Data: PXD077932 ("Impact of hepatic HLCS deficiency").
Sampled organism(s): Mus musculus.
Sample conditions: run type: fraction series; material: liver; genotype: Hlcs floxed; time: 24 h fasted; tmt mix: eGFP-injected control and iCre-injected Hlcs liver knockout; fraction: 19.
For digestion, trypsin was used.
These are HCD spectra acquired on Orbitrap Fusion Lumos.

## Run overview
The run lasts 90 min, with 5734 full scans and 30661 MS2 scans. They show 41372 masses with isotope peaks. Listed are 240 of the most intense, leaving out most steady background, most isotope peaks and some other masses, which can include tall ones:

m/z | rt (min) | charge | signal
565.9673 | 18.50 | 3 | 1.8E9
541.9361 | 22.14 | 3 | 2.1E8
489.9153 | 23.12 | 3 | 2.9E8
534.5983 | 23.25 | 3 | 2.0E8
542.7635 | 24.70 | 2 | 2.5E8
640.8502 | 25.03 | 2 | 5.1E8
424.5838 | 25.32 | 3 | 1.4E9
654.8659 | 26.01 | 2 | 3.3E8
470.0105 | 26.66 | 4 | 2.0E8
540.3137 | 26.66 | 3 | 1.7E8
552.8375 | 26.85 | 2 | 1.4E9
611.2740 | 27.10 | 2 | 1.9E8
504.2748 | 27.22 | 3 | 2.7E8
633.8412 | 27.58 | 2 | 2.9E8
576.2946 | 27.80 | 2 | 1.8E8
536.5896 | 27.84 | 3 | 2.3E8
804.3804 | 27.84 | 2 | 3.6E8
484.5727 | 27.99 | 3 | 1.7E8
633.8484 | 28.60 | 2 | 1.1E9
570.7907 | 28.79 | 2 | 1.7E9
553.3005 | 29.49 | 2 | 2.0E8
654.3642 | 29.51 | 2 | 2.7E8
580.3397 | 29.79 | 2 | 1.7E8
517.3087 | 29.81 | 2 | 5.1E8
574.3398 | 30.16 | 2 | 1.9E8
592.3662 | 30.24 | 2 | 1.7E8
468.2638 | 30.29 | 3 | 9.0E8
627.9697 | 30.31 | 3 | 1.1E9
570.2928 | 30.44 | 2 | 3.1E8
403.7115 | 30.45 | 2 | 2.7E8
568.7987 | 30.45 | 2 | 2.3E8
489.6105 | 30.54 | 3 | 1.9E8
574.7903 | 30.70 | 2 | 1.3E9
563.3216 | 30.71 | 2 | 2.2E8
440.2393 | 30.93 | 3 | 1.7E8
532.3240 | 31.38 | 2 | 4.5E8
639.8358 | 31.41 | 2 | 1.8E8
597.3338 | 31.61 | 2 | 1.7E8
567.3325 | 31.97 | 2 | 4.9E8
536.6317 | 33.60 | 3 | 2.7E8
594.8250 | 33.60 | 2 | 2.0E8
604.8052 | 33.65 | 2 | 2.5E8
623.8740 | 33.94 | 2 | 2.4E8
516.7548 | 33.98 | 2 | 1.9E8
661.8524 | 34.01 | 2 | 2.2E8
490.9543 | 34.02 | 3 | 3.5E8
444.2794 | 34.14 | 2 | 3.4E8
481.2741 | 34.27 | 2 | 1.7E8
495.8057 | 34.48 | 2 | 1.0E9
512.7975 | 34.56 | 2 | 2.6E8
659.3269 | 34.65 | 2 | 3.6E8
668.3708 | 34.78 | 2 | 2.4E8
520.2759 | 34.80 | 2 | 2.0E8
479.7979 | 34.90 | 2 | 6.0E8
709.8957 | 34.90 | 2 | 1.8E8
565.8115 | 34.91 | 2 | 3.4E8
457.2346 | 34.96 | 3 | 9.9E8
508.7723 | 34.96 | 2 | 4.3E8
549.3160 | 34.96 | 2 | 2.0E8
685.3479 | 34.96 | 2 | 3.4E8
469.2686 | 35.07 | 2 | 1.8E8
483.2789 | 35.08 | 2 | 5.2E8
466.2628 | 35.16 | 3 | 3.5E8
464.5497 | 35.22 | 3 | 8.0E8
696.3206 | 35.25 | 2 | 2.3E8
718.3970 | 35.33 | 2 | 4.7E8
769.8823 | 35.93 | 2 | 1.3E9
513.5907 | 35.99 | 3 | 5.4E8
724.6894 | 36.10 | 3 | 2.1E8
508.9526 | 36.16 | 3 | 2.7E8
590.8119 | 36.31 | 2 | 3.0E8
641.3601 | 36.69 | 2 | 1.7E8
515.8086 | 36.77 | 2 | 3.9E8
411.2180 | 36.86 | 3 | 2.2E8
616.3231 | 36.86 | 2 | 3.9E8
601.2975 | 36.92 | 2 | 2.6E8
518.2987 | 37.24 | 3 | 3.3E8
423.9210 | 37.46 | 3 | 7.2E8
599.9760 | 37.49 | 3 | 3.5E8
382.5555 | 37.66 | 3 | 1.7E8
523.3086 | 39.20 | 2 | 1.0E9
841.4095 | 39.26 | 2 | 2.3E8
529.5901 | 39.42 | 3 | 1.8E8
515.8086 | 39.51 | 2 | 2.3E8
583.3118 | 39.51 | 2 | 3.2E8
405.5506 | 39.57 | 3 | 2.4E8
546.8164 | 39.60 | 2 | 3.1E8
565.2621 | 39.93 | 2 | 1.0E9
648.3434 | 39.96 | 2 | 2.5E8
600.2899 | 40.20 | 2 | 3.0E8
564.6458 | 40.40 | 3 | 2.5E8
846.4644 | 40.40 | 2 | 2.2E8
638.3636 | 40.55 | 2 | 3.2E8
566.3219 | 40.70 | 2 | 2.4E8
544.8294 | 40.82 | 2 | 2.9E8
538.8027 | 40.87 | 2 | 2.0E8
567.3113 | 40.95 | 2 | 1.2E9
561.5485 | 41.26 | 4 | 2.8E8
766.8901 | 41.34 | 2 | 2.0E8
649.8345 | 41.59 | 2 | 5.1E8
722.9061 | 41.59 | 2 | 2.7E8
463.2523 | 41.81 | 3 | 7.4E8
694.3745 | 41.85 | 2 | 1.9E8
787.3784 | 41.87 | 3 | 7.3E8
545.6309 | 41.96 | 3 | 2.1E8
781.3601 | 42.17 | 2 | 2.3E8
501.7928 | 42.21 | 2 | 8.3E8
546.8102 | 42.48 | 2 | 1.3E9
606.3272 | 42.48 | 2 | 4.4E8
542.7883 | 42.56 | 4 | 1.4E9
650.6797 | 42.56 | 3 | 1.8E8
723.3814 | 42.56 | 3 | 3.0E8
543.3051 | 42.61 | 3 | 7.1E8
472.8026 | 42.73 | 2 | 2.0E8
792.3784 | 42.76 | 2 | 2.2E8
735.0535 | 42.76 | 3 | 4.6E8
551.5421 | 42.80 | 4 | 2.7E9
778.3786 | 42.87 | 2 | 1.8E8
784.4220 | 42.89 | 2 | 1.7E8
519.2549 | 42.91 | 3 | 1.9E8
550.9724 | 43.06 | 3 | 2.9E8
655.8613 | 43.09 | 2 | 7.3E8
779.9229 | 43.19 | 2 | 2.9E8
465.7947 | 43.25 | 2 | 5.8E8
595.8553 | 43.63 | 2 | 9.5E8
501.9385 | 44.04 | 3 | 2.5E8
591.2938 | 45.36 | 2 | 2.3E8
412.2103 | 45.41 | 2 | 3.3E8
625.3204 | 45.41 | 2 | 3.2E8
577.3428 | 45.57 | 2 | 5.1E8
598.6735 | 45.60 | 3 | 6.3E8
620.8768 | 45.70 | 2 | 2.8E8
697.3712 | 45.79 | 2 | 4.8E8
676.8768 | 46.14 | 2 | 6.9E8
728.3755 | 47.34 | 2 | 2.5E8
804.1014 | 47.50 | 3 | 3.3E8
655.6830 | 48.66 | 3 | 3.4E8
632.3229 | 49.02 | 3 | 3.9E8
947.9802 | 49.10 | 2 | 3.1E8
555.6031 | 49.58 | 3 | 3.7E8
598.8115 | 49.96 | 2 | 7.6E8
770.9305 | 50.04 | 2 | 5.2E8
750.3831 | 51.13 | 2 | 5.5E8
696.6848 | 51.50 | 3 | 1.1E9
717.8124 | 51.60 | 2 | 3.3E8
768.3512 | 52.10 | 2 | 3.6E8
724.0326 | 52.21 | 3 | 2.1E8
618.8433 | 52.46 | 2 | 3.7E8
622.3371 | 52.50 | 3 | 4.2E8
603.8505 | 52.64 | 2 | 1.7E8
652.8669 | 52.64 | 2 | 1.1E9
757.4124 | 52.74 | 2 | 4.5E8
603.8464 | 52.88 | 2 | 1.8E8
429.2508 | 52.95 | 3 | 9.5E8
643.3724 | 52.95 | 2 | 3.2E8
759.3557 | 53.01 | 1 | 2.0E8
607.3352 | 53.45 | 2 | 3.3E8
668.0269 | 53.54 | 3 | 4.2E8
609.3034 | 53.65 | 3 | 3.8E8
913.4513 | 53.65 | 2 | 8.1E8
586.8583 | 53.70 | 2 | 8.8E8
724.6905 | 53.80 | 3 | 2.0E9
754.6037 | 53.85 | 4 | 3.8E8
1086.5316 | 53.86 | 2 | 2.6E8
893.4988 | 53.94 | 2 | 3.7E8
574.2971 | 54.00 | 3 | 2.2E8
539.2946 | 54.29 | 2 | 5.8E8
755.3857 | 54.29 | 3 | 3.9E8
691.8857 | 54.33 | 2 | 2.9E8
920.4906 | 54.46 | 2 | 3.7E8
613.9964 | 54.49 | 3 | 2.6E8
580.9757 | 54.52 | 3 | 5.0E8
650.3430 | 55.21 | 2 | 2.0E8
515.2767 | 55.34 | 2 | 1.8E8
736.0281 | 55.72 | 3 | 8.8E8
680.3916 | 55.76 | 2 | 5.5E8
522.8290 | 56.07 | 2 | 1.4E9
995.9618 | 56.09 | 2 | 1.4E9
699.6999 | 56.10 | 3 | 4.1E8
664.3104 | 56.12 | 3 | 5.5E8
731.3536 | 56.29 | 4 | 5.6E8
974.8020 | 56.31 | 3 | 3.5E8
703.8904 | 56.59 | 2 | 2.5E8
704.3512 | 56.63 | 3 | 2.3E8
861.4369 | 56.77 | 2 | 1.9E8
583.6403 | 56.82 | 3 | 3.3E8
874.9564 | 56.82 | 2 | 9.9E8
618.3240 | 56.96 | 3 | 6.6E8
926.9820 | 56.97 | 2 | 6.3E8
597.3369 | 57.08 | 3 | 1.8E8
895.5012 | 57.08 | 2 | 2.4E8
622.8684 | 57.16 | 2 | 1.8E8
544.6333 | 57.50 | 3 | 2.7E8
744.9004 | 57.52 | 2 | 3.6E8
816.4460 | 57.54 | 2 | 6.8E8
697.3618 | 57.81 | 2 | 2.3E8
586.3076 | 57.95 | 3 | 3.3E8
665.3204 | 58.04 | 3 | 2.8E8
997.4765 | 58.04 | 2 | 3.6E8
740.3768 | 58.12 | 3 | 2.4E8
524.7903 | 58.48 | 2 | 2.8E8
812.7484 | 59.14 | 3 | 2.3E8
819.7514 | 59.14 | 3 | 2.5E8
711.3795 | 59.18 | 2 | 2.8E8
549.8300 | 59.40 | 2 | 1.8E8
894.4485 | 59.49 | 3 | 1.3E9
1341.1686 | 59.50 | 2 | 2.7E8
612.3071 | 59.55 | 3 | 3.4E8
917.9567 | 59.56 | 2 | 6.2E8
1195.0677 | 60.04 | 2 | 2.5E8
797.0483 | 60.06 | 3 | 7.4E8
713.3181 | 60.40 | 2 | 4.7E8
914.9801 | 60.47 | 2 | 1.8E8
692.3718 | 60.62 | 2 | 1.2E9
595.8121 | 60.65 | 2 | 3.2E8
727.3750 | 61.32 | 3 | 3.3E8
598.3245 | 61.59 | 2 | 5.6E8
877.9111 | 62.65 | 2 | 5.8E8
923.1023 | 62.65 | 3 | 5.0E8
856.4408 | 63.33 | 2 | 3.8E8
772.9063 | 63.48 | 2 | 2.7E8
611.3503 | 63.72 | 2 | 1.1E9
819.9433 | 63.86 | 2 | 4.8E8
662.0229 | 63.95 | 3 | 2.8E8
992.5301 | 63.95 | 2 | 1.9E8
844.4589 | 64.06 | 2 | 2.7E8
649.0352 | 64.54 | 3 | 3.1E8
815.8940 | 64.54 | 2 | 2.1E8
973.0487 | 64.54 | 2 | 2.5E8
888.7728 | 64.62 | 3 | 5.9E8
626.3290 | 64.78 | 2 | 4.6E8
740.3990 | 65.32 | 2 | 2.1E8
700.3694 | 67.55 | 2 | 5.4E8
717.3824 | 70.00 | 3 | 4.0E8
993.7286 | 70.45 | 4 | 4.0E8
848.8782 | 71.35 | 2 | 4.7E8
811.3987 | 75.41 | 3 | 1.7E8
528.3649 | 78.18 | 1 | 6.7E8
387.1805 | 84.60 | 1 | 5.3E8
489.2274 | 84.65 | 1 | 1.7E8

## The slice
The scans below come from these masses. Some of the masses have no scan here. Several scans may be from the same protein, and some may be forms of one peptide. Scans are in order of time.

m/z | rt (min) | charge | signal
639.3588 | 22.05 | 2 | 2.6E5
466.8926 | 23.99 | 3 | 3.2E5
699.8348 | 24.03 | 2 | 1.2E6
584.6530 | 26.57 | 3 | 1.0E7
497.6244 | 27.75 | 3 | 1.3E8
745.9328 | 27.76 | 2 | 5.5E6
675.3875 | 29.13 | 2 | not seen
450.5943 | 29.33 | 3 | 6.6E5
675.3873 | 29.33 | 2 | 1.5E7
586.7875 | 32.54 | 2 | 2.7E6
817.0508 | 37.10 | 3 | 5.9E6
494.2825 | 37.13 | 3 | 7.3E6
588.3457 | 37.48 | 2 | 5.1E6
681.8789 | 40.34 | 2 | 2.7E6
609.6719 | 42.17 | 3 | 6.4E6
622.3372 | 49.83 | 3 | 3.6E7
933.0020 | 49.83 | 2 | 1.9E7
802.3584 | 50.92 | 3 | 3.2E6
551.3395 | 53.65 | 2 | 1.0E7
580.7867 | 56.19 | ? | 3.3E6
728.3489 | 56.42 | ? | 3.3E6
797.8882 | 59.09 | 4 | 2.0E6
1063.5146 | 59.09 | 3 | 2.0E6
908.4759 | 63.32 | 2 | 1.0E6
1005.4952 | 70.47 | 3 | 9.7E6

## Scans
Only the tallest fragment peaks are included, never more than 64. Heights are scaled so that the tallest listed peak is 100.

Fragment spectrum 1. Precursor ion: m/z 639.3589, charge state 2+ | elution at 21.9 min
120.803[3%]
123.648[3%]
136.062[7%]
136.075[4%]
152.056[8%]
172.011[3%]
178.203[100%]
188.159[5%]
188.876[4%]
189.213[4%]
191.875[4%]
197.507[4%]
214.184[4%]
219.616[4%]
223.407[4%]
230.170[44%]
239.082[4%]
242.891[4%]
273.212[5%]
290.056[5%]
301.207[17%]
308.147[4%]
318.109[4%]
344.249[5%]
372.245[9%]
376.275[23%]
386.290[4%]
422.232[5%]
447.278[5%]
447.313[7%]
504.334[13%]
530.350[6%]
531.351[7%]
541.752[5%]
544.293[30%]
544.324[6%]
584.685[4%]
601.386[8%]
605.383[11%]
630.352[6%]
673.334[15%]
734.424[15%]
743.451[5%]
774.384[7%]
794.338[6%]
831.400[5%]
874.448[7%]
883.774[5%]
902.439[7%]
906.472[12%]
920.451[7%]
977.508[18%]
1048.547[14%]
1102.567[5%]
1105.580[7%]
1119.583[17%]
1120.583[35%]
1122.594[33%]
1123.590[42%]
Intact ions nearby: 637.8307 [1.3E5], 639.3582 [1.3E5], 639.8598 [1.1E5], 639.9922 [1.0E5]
Candidate: [TMT6plex]-AAGDETGAK[TMT6plex]
Reliability: high, 99%
Other possibilities: nothing close
From: Small ribosomal subunit protein eS1 (Rps3a, P97351)
Annotation:
230.17,tag ion
273.21,a1
301.21,b1
344.25,a2
372.25,b2
376.28,y1
447.31,y2
504.33,y3
544.29,b4
605.38,y4
630.35,p-H2O²⁺
673.33,b5
734.42,y5
774.38,b6
831.40,b7
874.45,a8
902.44,b8
906.47,y7
977.51,y8

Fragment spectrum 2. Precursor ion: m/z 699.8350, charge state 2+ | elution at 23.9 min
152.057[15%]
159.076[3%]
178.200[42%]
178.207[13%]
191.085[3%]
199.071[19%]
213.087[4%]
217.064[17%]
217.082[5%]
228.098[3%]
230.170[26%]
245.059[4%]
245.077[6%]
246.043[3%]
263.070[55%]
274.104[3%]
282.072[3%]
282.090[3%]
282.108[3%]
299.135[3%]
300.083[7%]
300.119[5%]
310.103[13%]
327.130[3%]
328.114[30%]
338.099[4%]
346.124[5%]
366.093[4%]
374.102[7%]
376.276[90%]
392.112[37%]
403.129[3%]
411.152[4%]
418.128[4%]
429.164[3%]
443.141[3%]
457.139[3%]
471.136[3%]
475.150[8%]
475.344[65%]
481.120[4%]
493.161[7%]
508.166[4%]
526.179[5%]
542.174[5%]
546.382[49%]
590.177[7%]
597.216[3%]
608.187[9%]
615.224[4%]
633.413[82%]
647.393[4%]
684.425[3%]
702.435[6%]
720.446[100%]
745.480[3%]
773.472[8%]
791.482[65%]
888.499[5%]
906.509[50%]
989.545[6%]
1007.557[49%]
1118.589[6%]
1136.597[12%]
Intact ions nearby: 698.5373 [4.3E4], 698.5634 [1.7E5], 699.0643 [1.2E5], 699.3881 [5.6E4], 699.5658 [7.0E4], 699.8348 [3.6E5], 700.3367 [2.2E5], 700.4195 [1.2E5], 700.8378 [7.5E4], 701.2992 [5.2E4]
Candidate: M[Oxidation]DETDASSAVK[TMT6plex]
Reliability: high, 99%
Other possibilities: nothing close
From: TAR DNA-binding protein 43 (Tardbp, Q921F2)
Annotation:
159.08,internal AS
199.07,b2-CH4SO
217.08,internal TD
230.17,tag ion
245.06,b2-H2O
245.08,internal DE
263.07,b2
274.10,internal DAS
328.11,b3-CH4SO
346.12,internal DET
374.10,b3-H2O
376.28,y1
392.11,b3
429.16,b4-CH4SO
475.15,b4-H2O
475.34,y2
493.16,b4
546.38,y3
590.18,b5-H2O
608.19,b5
615.22,b6-CH4SO
633.41,y4
702.44,y5-H2O
720.45,y5
773.47,y6-H2O
791.48,y6
888.50,y7-H2O
906.51,y7
989.55,y8-H2O
1007.56,y8
1118.59,y9-H2O
1136.60,y9

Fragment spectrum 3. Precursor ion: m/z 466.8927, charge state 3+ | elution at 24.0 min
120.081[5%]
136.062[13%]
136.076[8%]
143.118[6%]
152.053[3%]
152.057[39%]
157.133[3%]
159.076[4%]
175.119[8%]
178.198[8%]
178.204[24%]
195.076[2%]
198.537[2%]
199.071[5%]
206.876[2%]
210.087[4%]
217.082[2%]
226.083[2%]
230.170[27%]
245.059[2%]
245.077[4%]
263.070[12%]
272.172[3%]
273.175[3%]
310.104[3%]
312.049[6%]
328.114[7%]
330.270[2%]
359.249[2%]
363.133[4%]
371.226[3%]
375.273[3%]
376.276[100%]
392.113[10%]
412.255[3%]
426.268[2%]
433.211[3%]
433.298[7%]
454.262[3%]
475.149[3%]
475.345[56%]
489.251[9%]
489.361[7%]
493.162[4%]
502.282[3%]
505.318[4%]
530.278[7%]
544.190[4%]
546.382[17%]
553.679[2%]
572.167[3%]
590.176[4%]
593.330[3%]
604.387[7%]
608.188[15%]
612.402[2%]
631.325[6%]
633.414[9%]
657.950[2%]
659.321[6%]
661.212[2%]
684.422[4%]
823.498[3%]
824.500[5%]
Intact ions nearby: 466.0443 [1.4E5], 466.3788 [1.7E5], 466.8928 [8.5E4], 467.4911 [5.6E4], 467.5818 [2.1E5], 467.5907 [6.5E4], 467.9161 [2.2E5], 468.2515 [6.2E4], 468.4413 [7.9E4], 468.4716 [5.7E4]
The same neutral mass as scan 2, at another charge and at about the same time. Shared peaks include scan 2's b2, b3, b4, b5, y1, y2, y3 and y4.
Candidate: M[Oxidation]DETDASSAVK[TMT6plex]
Reliability: high, 99%
Other possibilities: nothing close
From: TAR DNA-binding protein 43 (Tardbp, Q921F2)
Annotation:
159.08,internal AS
199.07,b2-CH4SO
217.08,internal TD
230.17,tag ion
245.06,b2-H2O
245.08,internal DE
263.07,b2
328.11,b3-CH4SO
359.25,y1-NH3
376.28,y1
392.11,b3
475.15,b4-H2O
475.35,y2
493.16,b4
544.19,b5-CH4SO
546.38,y3
590.18,b5-H2O
608.19,b5
633.41,y4
661.21,b6-H2O

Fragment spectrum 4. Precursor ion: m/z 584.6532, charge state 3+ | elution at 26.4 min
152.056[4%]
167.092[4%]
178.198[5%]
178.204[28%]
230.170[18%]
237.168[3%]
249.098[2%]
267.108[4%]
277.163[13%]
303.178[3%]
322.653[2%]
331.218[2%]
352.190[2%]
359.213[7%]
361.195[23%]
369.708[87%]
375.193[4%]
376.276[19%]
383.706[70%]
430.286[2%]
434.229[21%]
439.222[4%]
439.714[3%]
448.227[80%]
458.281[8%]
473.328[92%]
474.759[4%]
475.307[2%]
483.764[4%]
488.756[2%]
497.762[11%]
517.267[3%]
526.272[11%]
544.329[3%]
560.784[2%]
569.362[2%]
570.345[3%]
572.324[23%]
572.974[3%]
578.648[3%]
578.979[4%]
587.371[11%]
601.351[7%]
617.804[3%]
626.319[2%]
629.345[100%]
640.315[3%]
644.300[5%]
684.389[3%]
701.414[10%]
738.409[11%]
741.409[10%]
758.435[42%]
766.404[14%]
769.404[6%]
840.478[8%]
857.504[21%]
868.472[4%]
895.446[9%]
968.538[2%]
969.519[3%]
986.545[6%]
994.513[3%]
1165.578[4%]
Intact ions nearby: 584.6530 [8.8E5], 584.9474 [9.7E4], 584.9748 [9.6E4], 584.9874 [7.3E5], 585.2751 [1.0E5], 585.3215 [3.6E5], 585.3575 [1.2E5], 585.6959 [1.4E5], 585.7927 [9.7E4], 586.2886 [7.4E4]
Candidate: [TMT6plex]-EVNGHEVGNNPK[TMT6plex]
Reliability: high, 99%
Other possibilities: nothing close
From: Protein PALS2 (Pals2, Q9JLB0)
Annotation:
230.17,tag ion
237.17,y2²⁺
249.10,internal HE-H2O
267.11,internal HE
331.22,a1
359.21,b1
375.19,b5-NH3²⁺
376.28,y1
383.71,b5²⁺
430.29,a2
439.22,b6-H2O²⁺
439.71,b6-NH3²⁺
448.23,b6²⁺
458.28,b2
473.33,y2
488.76,b7-H2O²⁺
497.76,b7²⁺
517.27,b8-H2O²⁺
526.27,b8²⁺
544.33,a3
569.36,y3-H2O
570.35,y3-NH3
572.32,b3
578.65,p-H2O³⁺
578.98,p-NH3³⁺
587.37,y3
601.35,a4
629.35,b4
640.32,b10²⁺
684.39,y4-NH3
701.41,y4
738.41,a5
741.41,y5-NH3
758.44,y5
766.40,b5
840.48,y6-NH3
857.50,y6
895.45,b6
968.54,y7-H2O
969.52,y7-NH3
986.55,y7
994.51,b7
1165.58,b9

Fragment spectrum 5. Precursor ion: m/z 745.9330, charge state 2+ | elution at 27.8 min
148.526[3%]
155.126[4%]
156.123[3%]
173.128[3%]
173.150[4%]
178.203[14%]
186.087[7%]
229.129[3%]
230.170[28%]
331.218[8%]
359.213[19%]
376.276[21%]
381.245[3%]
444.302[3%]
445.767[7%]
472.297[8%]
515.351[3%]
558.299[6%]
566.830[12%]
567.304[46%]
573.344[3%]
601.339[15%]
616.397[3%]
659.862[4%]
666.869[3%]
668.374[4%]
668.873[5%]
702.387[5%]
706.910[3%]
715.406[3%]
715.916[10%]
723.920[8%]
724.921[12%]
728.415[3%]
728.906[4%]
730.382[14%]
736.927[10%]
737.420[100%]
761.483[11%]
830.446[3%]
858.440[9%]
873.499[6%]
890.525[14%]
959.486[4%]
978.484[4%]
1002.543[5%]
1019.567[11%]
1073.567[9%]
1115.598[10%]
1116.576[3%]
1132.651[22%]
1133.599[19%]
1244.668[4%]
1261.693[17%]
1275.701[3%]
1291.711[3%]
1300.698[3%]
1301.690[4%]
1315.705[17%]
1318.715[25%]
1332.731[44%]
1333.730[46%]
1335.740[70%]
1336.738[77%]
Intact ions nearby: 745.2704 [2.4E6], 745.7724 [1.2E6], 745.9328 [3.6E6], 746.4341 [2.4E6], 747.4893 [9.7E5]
Candidate: [TMT6plex]-ELEEQTRK[TMT6plex]
Reliability: high, 99%
Other possibilities: nothing close
From: Radixin (Rdx, P26043)
Annotation:
230.17,tag ion
331.22,a1
359.21,b1
376.28,y1
381.25,y4²⁺
444.30,a2
445.77,y5²⁺
472.30,b2
515.35,y2-NH3
558.30,b7²⁺
566.83,y7²⁺
573.34,a3
601.34,b3
616.40,y3-NH3
702.39,a4
730.38,b4
736.93,p-H2O²⁺
737.42,p-NH3²⁺
761.48,y4
830.45,a5
858.44,b5
873.50,y5-NH3
890.53,y5
959.49,b6
1002.54,y6-NH3
1019.57,y6
1115.60,b7
1132.65,y7

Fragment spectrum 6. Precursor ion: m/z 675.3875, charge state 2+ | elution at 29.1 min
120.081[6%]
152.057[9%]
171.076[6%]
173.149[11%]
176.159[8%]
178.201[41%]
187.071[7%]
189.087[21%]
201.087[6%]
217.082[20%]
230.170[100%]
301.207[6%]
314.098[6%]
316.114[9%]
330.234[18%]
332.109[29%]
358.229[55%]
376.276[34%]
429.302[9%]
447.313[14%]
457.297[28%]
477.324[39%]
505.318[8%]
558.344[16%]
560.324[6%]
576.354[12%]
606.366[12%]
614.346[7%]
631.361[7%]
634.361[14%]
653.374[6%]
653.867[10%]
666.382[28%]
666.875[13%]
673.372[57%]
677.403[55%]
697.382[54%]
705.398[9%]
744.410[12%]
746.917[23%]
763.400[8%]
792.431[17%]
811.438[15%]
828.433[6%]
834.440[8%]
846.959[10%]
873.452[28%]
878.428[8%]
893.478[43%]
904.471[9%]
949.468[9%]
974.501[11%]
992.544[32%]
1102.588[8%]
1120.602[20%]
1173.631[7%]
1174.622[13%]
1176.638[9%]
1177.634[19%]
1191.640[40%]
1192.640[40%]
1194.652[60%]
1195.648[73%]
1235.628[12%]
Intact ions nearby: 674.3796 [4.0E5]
Candidate: [TMT6plex]-QVTDAETK[TMT6plex]
Reliability: fairly high, 90%
Other possibilities: nothing close
Annotation:
230.17,tag ion
316.11,internal DAE
330.23,a1
358.23,b1
376.28,y1
429.30,a2
457.30,b2
477.32,y2
558.34,b3
606.37,y3
666.38,p-H2O²⁺
666.88,p-NH3²⁺
673.37,b4
677.40,y4
744.41,b5
792.43,y5
873.45,b6
893.48,y6
974.50,b7
992.54,y7

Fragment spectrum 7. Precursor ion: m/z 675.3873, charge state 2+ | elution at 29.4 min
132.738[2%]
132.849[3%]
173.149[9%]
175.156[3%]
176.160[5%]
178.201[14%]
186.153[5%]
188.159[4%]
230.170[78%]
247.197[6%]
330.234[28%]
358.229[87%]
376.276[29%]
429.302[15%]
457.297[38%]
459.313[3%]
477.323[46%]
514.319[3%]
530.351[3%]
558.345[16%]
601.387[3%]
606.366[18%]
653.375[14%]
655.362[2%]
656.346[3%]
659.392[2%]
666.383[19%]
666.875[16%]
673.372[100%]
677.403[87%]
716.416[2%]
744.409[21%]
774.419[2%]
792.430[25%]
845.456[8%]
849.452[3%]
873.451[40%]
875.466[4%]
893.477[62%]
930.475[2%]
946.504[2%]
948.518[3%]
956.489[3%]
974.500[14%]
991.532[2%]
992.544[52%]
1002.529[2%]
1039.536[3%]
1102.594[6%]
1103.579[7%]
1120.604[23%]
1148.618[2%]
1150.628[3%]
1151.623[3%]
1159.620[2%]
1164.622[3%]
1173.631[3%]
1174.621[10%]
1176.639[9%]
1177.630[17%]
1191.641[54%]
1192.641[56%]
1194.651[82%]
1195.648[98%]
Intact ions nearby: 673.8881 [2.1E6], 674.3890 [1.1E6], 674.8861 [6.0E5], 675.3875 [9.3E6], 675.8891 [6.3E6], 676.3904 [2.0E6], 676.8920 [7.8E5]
The same precursor as scan 6 and at about the same time. Recurring here: that scan's b7, y1, y2, y3, y4, y5, y6 and y7.
Candidate: [TMT6plex]-QVTDAETK[TMT6plex]
Reliability: fairly high, 90%
Other possibilities: nothing close
Annotation:
230.17,tag ion
330.23,a1
358.23,b1
376.28,y1
429.30,a2
457.30,b2
459.31,y2-H2O
477.32,y2
530.35,a3
558.35,b3
606.37,y3
655.36,b4-H2O
656.35,b4-NH3
659.39,y4-H2O
666.38,p-H2O²⁺
666.88,p-NH3²⁺
673.37,b4
677.40,y4
716.42,a5
744.41,b5
774.42,y5-H2O
792.43,y5
845.46,a6
873.45,b6
875.47,y6-H2O
893.48,y6
946.50,a7
956.49,b7-H2O
974.50,b7
992.54,y7

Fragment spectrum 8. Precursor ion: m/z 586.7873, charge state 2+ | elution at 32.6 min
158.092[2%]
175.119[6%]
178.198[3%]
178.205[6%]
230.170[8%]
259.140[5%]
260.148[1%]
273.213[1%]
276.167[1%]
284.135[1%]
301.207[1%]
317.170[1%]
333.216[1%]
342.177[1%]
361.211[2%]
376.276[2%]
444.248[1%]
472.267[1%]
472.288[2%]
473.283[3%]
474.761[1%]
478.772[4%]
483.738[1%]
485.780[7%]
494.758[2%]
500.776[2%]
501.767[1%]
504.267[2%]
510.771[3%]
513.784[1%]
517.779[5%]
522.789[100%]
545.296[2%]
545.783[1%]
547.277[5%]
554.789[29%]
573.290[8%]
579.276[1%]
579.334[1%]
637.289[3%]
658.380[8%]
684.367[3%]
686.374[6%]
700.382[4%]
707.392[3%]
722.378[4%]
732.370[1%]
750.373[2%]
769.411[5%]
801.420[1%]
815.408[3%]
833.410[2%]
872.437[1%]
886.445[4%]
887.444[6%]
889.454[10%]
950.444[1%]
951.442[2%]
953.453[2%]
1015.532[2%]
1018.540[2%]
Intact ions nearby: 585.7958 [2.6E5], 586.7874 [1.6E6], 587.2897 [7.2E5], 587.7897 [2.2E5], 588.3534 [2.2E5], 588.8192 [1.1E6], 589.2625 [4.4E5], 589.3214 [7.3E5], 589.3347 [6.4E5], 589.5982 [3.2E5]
Candidate: [TMT6plex]-MM[Oxidation]EIM[Oxidation]TR
Reliability: fairly high, 85%
Other possibilities: anything else (very low, 15%)
From: Small ribosomal subunit protein eS1 (Rps3a, P97351)
Annotation:
158.09,y1-NH3
175.12,y1
230.17,tag ion
259.14,y2-NH3
276.17,y2
333.22,a1
361.21,b1
444.25,b2-CH4SO
472.29,y4-CH4SO
554.79,p-CH4SO²⁺
573.29,b3-CH4SO
637.29,b3
686.37,b4-CH4SO
722.38,a4
750.37,b4
833.41,b5-CH4SO

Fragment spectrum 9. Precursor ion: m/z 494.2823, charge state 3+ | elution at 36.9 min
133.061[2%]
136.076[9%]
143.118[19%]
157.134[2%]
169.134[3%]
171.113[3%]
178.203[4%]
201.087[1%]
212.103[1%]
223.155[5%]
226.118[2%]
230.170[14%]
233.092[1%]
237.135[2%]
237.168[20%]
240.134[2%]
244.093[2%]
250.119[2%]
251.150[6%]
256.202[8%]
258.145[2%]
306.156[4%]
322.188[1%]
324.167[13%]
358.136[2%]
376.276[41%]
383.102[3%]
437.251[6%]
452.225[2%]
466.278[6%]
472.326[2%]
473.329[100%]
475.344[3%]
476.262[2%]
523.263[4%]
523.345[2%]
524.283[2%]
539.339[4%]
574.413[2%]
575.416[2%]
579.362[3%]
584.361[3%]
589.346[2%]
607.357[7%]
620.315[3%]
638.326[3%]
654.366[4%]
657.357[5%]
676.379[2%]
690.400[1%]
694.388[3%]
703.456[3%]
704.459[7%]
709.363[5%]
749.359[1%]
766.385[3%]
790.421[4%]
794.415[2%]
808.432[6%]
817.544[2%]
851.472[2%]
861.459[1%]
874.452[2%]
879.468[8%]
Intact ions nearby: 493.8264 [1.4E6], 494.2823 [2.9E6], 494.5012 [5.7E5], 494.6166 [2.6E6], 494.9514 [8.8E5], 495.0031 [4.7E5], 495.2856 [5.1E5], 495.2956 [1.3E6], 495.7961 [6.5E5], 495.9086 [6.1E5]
Candidate: GISVHISNAEPK[TMT6plex]
Reliability: high, 99%
Other possibilities: nothing close
From: TAR DNA-binding protein 43 (Tardbp, Q921F2)
Annotation:
143.12,a2
171.11,b2
201.09,internal AE
223.16,internal HI-CO
230.17,tag ion
237.14,internal VH
237.17,y2²⁺
240.13,b3-H2O
251.15,internal HI
258.15,b3
306.16,internal SVH-H2O
324.17,internal SVH
376.28,y1
437.25,internal ISVH
452.23,internal HISN
473.33,y2
476.26,b5-H2O
579.36,a6
584.36,y3-H2O
589.35,b6-H2O
607.36,b6
676.38,b7-H2O
694.39,b7
790.42,b8-H2O
808.43,b8
851.47,a9
861.46,b9-H2O
879.47,b9

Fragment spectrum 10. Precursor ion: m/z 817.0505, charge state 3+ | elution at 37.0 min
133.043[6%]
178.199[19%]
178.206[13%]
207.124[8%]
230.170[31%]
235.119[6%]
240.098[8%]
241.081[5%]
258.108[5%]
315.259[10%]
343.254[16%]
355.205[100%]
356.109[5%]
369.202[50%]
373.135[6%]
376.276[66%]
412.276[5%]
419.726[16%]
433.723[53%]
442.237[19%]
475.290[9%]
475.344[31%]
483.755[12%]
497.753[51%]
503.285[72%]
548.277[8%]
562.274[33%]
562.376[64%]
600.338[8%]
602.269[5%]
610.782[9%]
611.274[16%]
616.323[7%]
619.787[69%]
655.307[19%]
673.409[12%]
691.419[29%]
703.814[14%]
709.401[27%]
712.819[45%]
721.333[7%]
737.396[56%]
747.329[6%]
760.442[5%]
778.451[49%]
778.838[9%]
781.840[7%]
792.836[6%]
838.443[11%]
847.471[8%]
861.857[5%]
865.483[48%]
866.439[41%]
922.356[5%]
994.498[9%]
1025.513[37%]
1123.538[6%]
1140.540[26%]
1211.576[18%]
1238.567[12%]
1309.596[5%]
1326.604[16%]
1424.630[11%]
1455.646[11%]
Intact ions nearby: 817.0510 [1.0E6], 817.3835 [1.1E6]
Candidate: [TMT6plex]-LC[Carbamidomethyl]PHEQEDADC[Carbamidomethyl]SSESVK[TMT6plex]
Reliability: high, 99%
Other possibilities: nothing close
From: Macrophage scavenger receptor types I and II (Msr1, P30204)
Annotation:
133.04,imm(C(cam))
207.12,internal PH-CO
230.17,tag ion
235.12,internal PH
240.10,internal EQ-H2O
258.11,internal EQ
315.26,a1
343.25,b1
369.20,b4²⁺
373.14,internal QED
376.28,y1
433.72,b5²⁺
475.29,a2
475.34,y2
497.75,b6²⁺
503.29,b2
562.27,b7²⁺
562.38,y3
600.34,b3
610.78,b8-H2O²⁺
611.27,b8-NH3²⁺
619.79,b8²⁺
655.31,b9²⁺
673.41,y4-H2O
691.42,y4
703.81,b10-H2O²⁺
709.40,a4
712.82,b10²⁺
737.40,b4
760.44,y5-H2O
778.45,y5
792.84,b11²⁺
838.44,a5
847.47,y6-H2O
865.48,y6
866.44,b5
994.50,b6
1025.51,y7
1123.54,b7
1140.54,y8
1211.58,y9
1238.57,b8
1309.60,b9
1326.60,y10
1424.63,b10
1455.65,y11

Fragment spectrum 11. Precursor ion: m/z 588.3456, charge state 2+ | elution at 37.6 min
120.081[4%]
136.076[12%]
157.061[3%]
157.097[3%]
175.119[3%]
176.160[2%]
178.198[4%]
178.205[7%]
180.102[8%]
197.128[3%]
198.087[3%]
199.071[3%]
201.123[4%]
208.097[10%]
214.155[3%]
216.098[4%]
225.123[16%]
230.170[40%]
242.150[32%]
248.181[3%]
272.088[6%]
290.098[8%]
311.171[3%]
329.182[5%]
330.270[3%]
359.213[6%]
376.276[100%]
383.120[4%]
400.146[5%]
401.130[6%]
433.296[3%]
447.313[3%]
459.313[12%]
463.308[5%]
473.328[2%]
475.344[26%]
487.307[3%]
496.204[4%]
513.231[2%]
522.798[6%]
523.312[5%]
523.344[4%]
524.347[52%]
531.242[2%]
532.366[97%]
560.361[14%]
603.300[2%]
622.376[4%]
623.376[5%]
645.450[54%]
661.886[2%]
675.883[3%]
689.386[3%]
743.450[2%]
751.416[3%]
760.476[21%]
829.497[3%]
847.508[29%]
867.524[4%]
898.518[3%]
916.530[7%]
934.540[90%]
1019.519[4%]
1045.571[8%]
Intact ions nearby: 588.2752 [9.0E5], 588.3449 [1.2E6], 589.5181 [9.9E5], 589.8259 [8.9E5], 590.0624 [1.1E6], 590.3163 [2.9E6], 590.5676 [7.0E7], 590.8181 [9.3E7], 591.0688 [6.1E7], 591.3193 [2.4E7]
Candidate: LQSSDLGVK[TMT6plex]
Reliability: high, 99%
Other possibilities: nothing close
From: Protein RUFY3 (Rufy3, Q9D394)
Annotation:
157.10,internal GV
198.09,internal QS-H2O
214.16,a2
216.10,internal QS
225.12,b2-NH3
230.17,tag ion
242.15,b2
272.09,internal SSD-H2O
290.10,internal SSD
311.17,b3-H2O
329.18,b3
376.28,y1
475.34,y2
513.23,b5-H2O
522.80,y8-H2O²⁺
531.24,b5
532.37,y3
645.45,y4
743.45,y5-NH3
760.48,y5
829.50,y6-H2O
847.51,y6
916.53,y7-H2O
934.54,y7
1045.57,y8-NH3

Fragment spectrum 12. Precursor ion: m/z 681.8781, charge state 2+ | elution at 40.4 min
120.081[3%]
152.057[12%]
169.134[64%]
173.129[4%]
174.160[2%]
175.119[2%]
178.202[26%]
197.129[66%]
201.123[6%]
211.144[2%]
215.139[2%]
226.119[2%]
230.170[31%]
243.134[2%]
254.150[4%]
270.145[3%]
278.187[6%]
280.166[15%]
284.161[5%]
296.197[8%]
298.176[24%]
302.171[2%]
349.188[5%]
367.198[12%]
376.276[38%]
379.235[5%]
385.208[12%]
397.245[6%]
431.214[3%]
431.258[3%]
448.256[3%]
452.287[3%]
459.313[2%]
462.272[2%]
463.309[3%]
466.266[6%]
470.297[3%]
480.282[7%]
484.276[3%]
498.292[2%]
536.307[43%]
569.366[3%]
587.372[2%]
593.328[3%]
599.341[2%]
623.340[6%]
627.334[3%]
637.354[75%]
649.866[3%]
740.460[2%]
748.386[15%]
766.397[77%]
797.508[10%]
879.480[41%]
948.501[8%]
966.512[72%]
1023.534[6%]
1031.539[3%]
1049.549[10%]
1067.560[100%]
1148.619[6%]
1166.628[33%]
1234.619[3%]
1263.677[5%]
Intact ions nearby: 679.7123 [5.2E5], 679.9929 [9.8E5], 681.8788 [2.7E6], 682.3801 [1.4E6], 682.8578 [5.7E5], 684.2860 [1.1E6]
Candidate: VPVTSLETC[Carbamidomethyl]K[TMT6plex]
Reliability: high, 99%
Other possibilities: nothing close
From: Complement C1s-1 subcomponent (C1s1, Q8CG14) (or a close relative)
Annotation:
169.13,a2
173.13,internal VT-CO
197.13,b2
201.12,internal VT
215.14,internal LE-CO
230.17,tag ion
243.13,internal LE
278.19,b3-H2O
280.17,internal PVT-H2O
284.16,internal TSL-H2O
296.20,b3
298.18,internal PVT
302.17,internal TSL
376.28,y1
379.24,b4-H2O
385.21,internal PVTS
397.25,b4
431.21,internal TSLE
466.27,b5-H2O
484.28,b5
498.29,internal PVTSL
536.31,y2
623.34,y9-H2O²⁺
627.33,internal PVTSLE
637.35,y3
748.39,y4-H2O
766.40,y4
879.48,y5
948.50,y6-H2O
966.51,y6
1049.55,y7-H2O
1067.56,y7
1148.62,y8-H2O
1166.63,y8
1263.68,y9

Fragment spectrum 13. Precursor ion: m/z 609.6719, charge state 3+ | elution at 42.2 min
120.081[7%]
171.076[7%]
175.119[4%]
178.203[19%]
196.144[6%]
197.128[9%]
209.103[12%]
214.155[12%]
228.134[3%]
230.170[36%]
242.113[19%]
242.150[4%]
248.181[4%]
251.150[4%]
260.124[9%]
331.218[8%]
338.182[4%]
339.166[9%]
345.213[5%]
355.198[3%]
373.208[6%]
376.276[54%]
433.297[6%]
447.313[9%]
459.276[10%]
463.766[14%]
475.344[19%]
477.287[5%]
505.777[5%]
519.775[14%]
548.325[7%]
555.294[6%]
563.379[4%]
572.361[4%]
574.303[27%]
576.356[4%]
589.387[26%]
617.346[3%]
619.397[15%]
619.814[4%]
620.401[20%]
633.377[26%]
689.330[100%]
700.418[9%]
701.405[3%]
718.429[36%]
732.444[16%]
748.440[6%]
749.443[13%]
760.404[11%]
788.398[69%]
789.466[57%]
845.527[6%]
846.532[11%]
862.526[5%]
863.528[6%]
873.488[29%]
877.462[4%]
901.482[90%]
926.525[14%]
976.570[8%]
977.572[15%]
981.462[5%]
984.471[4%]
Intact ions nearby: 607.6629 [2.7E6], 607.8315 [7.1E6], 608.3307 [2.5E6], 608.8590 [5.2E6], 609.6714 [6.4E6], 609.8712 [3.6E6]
Candidate: [TMT6plex]-TQN[Deamidated]DVLHAENVK[TMT6plex]
Reliability: high, 98%
Other possibilities: nothing close
From: Radixin (Rdx, P26043)
Annotation:
209.10,internal HA
230.17,tag ion
251.15,internal LH
331.22,b1
376.28,y1
459.28,b2
463.77,y6²⁺
475.34,y2
519.78,b7²⁺
555.29,b8²⁺
572.36,y3-NH3
574.30,b3
589.39,y3
619.81,b9²⁺
689.33,b4
700.42,y4-H2O
701.41,y4-NH3
718.43,y4
760.40,a5
788.40,b5
789.47,y5
873.49,a6
901.48,b6
926.53,y6

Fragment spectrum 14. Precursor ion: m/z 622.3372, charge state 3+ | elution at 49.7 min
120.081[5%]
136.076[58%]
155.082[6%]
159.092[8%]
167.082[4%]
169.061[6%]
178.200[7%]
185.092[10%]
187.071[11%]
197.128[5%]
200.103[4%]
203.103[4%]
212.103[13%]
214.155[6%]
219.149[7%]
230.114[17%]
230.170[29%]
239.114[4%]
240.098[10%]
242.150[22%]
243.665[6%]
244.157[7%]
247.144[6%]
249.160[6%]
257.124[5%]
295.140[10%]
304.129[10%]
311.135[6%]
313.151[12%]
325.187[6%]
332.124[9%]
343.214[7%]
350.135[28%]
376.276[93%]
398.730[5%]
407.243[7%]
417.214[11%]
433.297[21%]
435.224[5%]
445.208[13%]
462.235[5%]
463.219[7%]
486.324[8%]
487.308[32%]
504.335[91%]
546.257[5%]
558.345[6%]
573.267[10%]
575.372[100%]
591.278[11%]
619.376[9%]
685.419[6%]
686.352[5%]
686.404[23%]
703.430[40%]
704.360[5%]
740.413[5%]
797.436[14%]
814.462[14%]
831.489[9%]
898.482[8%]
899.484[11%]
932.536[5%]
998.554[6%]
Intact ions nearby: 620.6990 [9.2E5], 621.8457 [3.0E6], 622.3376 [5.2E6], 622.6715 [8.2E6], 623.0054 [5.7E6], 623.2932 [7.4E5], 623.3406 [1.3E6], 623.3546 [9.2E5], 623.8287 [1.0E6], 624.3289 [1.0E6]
Candidate: EGYLQIGATTQQAQK[TMT6plex]
Reliability: high, 99%
Other possibilities: nothing close
From: Carboxylesterase 1E (Ces1e, Q64176)
Annotation:
136.08,imm(Y)
169.06,b2-H2O
185.09,internal TT-H2O
187.07,b2
200.10,internal QA
203.10,internal TT
212.10,internal TQ-H2O
214.16,internal LQ-CO
230.11,internal TQ
230.17,tag ion
242.15,internal LQ
244.16,y2-NH3²⁺
257.12,internal QQ
332.12,b3-H2O
350.14,b3
376.28,y1
435.22,a4
445.21,b4-H2O
462.24,internal GYLQ
463.22,b4
486.32,y2-H2O
487.31,y2-NH3
504.34,y2
558.35,y3-NH3
573.27,b5-H2O
575.37,y3
591.28,b5
685.42,y4-H2O
686.35,b6-H2O
686.40,y4-NH3
703.43,y4
704.36,b6
814.46,y5-NH3
831.49,y5
932.54,y6

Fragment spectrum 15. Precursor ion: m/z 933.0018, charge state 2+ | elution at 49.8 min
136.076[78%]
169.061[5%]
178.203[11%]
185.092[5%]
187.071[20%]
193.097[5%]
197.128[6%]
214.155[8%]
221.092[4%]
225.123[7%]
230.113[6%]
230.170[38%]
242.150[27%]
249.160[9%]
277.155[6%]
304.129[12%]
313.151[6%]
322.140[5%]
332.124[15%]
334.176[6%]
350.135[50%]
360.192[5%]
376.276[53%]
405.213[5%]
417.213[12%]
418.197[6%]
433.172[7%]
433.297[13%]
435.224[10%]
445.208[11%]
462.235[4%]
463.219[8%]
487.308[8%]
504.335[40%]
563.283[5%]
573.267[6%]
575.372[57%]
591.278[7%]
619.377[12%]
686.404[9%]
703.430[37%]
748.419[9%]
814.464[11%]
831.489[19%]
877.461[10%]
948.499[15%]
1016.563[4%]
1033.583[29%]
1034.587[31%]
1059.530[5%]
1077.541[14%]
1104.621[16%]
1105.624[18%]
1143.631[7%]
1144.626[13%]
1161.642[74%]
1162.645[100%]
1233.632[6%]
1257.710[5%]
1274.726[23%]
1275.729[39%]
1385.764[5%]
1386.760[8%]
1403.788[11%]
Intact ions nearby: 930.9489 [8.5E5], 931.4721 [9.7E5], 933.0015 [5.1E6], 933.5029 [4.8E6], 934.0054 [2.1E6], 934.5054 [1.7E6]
The same neutral mass as scan 14, in a different charge state and at about the same time. Recurring here: scan 14's b3, b4, b5, y1, y2, y3, y4 and y5.
Candidate: EGYLQIGATTQQAQK[TMT6plex]
Reliability: high, 99%
Other possibilities: nothing close
From: Carboxylesterase 1E (Ces1e, Q64176)
Annotation:
136.08,imm(Y)
169.06,b2-H2O
187.07,b2
193.10,internal GY-CO
214.16,internal LQ-CO
221.09,internal GY
230.11,internal TQ
230.17,tag ion
242.15,internal LQ
249.16,internal YL-CO
277.16,internal YL
322.14,a3
332.12,b3-H2O
334.18,internal GYL
350.14,b3
376.28,y1
405.21,internal YLQ
435.22,a4
445.21,b4-H2O
462.24,internal GYLQ
463.22,b4
487.31,y2-NH3
504.34,y2
563.28,a5
573.27,b5-H2O
575.37,y3
591.28,b5
686.40,y4-NH3
703.43,y4
814.46,y5-NH3
831.49,y5
1016.56,y7-NH3
1033.58,y7
1034.59,y7 M+1
1104.62,y8
1105.62,y8 M+1
1143.63,y9-H2O
1144.63,y9-NH3
1161.64,y9
1162.65,y9 M+1
1257.71,y10-NH3
1274.73,y10
1385.76,y11-NH3
1386.76,y11-NH3 M+1

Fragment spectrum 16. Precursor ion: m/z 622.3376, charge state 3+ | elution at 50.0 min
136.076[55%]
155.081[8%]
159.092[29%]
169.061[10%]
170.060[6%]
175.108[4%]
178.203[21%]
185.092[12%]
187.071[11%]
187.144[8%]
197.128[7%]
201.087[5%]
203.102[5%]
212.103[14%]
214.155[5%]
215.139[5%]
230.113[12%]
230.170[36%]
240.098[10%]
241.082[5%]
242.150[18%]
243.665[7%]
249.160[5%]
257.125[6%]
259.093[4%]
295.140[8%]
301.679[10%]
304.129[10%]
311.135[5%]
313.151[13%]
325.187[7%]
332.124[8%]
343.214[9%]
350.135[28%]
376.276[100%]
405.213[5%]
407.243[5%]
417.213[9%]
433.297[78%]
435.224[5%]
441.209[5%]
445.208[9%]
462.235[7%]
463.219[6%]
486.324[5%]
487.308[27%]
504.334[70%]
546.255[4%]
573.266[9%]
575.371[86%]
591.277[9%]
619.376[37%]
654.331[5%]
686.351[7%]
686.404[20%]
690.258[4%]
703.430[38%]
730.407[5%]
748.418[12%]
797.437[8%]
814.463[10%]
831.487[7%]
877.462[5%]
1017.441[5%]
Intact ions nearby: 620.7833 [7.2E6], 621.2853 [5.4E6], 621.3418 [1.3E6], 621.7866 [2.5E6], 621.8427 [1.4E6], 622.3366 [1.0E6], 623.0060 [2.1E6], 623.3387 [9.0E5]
Same precursor as scan 14 and at about the same time. Shared peaks include scan 14's b3, b4, b5, y1, y2, y3, y4 and y5.
Candidate: EGYLQIGATTQQAQK[TMT6plex]
Reliability: high, 99%
Other possibilities: nothing close
From: Carboxylesterase 1E (Ces1e, Q64176)
Annotation:
136.08,imm(Y)
169.06,b2-H2O
175.11,internal TT-CO
185.09,internal TT-H2O
187.07,b2
203.10,internal TT
212.10,internal TQ-H2O
214.16,internal LQ-CO
230.11,internal TQ
230.17,tag ion
242.15,internal LQ
257.13,internal QQ
332.12,b3-H2O
350.14,b3
376.28,y1
405.21,internal YLQ
435.22,a4
445.21,b4-H2O
462.24,internal GYLQ
463.22,b4
486.32,y2-H2O
487.31,y2-NH3
504.33,y2
573.27,b5-H2O
575.37,y3
591.28,b5
686.35,b6-H2O
686.40,y4-NH3
703.43,y4
814.46,y5-NH3
831.49,y5

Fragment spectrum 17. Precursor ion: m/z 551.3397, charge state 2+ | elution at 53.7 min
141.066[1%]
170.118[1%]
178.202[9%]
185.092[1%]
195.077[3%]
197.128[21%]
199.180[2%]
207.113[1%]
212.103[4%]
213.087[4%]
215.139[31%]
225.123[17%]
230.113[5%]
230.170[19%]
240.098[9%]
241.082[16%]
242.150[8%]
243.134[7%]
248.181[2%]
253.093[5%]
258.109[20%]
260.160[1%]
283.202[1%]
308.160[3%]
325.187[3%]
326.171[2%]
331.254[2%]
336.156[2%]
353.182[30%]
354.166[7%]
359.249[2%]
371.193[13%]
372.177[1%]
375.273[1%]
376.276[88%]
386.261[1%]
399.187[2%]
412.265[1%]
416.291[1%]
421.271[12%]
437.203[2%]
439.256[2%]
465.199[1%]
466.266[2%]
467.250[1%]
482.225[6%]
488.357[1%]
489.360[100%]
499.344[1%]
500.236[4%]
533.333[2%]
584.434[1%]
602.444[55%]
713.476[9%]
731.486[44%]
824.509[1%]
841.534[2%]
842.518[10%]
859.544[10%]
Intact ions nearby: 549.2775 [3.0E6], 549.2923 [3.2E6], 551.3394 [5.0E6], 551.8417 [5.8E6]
Candidate: ELQELLK[TMT6plex]
Reliability: high, 99%
Other possibilities: nothing close
From: Protein PALS2 (Pals2, Q9JLB0)
Annotation:
215.14,a2
225.12,b2-H2O
230.11,internal QE-CO
230.17,tag ion
240.10,internal QE-H2O
242.15,internal LQ
243.13,b2
258.11,internal QE
353.18,b3-H2O
354.17,b3-NH3
359.25,y1-NH3
371.19,b3
376.28,y1
421.27,y5-H2O²⁺
482.23,b4-H2O
489.36,y2
500.24,b4
584.43,y3-H2O
602.44,y3
713.48,y4-H2O
731.49,y4
841.53,y5-H2O
842.52,y5-NH3
859.54,y5

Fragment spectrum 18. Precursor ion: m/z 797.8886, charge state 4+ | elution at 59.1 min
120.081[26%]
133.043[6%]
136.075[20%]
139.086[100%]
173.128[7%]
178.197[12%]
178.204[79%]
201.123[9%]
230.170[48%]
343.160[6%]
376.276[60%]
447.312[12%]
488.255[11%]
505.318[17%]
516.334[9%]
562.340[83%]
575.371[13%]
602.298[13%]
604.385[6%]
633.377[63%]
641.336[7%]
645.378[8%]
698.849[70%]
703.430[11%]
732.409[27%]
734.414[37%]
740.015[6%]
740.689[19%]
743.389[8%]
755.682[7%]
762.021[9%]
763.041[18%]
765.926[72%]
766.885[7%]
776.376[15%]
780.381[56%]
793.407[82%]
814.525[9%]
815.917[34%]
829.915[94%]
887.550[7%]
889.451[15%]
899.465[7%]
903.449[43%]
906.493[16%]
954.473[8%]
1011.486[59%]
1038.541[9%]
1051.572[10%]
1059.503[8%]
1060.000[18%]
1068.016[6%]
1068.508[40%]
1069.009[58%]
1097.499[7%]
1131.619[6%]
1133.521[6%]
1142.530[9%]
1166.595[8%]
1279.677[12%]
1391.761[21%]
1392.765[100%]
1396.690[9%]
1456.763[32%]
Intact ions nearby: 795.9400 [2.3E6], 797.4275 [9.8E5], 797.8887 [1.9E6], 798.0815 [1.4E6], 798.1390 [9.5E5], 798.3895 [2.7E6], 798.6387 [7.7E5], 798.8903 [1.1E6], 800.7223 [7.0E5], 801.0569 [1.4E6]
Candidate: [TMT6plex]-EENPTVRPEDYVFTDNM[Oxidation]IC[Carbamidomethyl]AGEK[TMT6plex]
Reliability: high, 99%
Other possibilities: nothing close
From: Complement C1s-1 subcomponent (C1s1, Q8CG14)
Annotation:
120.08,imm(F)
133.04,imm(C(cam))
136.08,imm(Y)
173.13,internal TV-CO
201.12,internal TV
230.17,tag ion
376.28,y1
488.26,b2
505.32,y2
562.34,y3
602.30,b3
633.38,y4
641.34,b9²⁺
698.85,b10²⁺
776.38,y5-NH3
780.38,b11²⁺
793.41,y5
829.92,b12²⁺
899.47,b6
903.45,b13²⁺
906.49,y6
1011.49,b15²⁺
1038.54,b7-NH3
1059.50,b16-H2O²⁺
1060.00,b16-NH3²⁺
1068.51,b16²⁺
1069.01,b16²⁺ M+1
1133.52,b17-NH3²⁺
1396.69,b10

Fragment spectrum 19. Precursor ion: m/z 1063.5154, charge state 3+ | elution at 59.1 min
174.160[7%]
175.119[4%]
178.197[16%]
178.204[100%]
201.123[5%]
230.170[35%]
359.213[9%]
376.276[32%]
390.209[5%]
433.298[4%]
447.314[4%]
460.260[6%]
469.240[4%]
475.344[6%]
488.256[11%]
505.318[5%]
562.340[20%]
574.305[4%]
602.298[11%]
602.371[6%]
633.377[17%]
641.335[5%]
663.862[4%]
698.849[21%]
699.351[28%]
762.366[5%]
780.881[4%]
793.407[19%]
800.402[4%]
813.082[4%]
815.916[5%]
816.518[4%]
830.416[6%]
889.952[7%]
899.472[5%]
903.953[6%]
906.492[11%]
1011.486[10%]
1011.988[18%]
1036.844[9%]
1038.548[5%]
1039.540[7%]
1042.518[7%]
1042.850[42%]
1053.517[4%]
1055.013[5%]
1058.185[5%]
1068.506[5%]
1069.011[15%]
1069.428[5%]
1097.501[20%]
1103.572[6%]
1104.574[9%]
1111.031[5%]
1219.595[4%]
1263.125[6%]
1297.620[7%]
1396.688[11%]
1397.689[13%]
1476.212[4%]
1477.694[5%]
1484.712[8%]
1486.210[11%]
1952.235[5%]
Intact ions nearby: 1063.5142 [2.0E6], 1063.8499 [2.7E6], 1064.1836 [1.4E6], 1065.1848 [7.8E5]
The same neutral mass as scan 18, in a different charge state and at about the same time. The peaks in common include scan 18's b15²⁺, b16²⁺, y1, y2, y3, y4, y5 and y6.
Candidate: [TMT6plex]-EENPTVRPEDYVFTDNM[Oxidation]IC[Carbamidomethyl]AGEK[TMT6plex]
Reliability: high, 99%
Other possibilities: nothing close
From: Complement C1s-1 subcomponent (C1s1, Q8CG14)
Annotation:
230.17,tag ion
359.21,b1
376.28,y1
460.26,a2
488.26,b2
505.32,y2
562.34,y3
574.31,a3
602.30,b3
633.38,y4
641.34,b9²⁺
698.85,b10²⁺
699.35,b4
793.41,y5
800.40,b5
899.47,b6
906.49,y6
1011.49,b15²⁺
1011.99,b15²⁺ M+1
1038.55,b7-NH3
1053.52,y7
1068.51,b16²⁺
1103.57,y8-CH4SO
1104.57,y8-CH4SO M+1
1396.69,b10
1397.69,b10 M+1

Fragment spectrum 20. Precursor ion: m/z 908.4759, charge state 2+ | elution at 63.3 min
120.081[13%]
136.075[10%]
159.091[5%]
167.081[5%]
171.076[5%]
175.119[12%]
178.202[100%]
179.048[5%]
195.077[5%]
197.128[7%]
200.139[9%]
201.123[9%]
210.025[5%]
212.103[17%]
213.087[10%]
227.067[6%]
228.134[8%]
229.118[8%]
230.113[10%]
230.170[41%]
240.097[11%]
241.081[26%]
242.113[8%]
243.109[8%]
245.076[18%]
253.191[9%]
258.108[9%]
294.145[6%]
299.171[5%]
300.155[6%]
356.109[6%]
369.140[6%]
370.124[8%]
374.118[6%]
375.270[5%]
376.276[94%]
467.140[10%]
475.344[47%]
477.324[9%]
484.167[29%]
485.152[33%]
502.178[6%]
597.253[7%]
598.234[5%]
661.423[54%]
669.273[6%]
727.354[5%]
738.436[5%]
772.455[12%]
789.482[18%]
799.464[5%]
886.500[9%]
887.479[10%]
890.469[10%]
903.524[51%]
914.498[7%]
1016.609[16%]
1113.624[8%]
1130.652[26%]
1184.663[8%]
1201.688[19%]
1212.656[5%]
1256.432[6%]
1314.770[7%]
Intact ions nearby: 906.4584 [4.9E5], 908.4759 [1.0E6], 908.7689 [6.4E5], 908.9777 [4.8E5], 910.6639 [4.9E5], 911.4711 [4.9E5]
Candidate: QEEDLANINQWVK[TMT6plex]
Reliability: high, 99%
Other possibilities: nothing close
From: Alpha-2-antiplasmin (Serpinf2, Q61247)
Annotation:
159.09,imm(W)
200.14,internal NI-CO
201.12,internal DL-CO
227.07,internal ED-H2O
228.13,internal NI
229.12,internal DL
230.11,a2
230.17,tag ion
240.10,b2-H2O
241.08,b2-NH3
243.11,internal NQ
245.08,internal ED
258.11,b2
299.17,internal LAN
300.16,internal DLA
356.11,internal EED-H2O
369.14,b3-H2O
370.12,b3-NH3
374.12,internal EED
376.28,y1
475.34,y2
484.17,b4-H2O
485.15,b4-NH3
502.18,b4
597.25,b5-H2O
598.23,b5-NH3
661.42,y3
669.27,b6-NH3
772.46,y4-NH3
789.48,y4
886.50,y5-NH3
903.52,y5
1016.61,y6
1113.62,y7-NH3
1130.65,y7
1184.66,y8-NH3
1201.69,y8
1314.77,y9

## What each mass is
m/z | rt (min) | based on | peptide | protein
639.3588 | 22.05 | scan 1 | [TMT6plex]-AAGDETGAK[TMT6plex] | Rps3a
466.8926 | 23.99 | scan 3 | M[Oxidation]DETDASSAVK[TMT6plex] | Tardbp
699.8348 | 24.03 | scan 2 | M[Oxidation]DETDASSAVK[TMT6plex] | Tardbp
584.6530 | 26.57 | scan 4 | [TMT6plex]-EVNGHEVGNNPK[TMT6plex] | Pals2
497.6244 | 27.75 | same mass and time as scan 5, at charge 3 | [TMT6plex]-ELEEQTRK[TMT6plex] | Rdx
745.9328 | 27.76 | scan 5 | [TMT6plex]-ELEEQTRK[TMT6plex] | Rdx
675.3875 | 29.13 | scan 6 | [TMT6plex]-QVTDAETK[TMT6plex] | -
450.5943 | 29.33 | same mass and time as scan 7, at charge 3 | [TMT6plex]-QVTDAETK[TMT6plex] | -
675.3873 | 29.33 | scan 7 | [TMT6plex]-QVTDAETK[TMT6plex] | -
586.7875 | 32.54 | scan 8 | [TMT6plex]-MM[Oxidation]EIM[Oxidation]TR | Rps3a
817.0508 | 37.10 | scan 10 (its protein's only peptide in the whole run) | [TMT6plex]-LC[Carbamidomethyl]PHEQEDADC[Carbamidomethyl]SSESVK[TMT6plex] | Msr1 (rests on one peptide)
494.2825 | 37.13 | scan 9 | GISVHISNAEPK[TMT6plex] | Tardbp
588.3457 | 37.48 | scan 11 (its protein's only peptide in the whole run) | LQSSDLGVK[TMT6plex] | Rufy3 (rests on one peptide)
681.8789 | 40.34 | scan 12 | VPVTSLETC[Carbamidomethyl]K[TMT6plex] | C1s1 (or a close relative)
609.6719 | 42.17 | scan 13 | [TMT6plex]-TQN[Deamidated]DVLHAENVK[TMT6plex] | Rdx
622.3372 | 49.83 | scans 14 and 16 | EGYLQIGATTQQAQK[TMT6plex] | Ces1e
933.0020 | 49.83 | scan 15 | EGYLQIGATTQQAQK[TMT6plex] | Ces1e
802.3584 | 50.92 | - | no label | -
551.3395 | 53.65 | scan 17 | ELQELLK[TMT6plex] | Pals2
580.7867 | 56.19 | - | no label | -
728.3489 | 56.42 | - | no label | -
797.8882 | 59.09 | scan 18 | [TMT6plex]-EENPTVRPEDYVFTDNM[Oxidation]IC[Carbamidomethyl]AGEK[TMT6plex] | C1s1
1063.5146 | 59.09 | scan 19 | [TMT6plex]-EENPTVRPEDYVFTDNM[Oxidation]IC[Carbamidomethyl]AGEK[TMT6plex] | C1s1
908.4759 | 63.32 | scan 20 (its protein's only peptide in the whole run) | QEEDLANINQWVK[TMT6plex] | Serpinf2 (rests on one peptide)
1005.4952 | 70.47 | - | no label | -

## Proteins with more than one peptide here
- Scans 1 and 8: 2 peptides of Small ribosomal subunit protein eS1 (Rps3a, P97351). These scans cover residues 168-174 and 241-249 of its 264 residues.
- Scans 2, 3 and 9: 2 peptides of TAR DNA-binding protein 43 (Tardbp, Q921F2). These scans cover residues 85-95 and 252-263 of its 414 residues.
- Scans 4 and 17: 2 peptides of Protein PALS2 (Pals2, Q9JLB0). These scans cover residues 176-194 of its 553 residues.
- Scans 5 and 13: 2 peptides of Radixin (Rdx, P26043). These scans cover residues 364-371 and 545-556 of its 583 residues.
- Scans 12, 18 and 19: 2 peptides of Complement C1s-1 subcomponent (C1s1, Q8CG14). These scans cover residues 587-596 and 600-622 of its 688 residues. 1 of the peptides could also come from a close relative.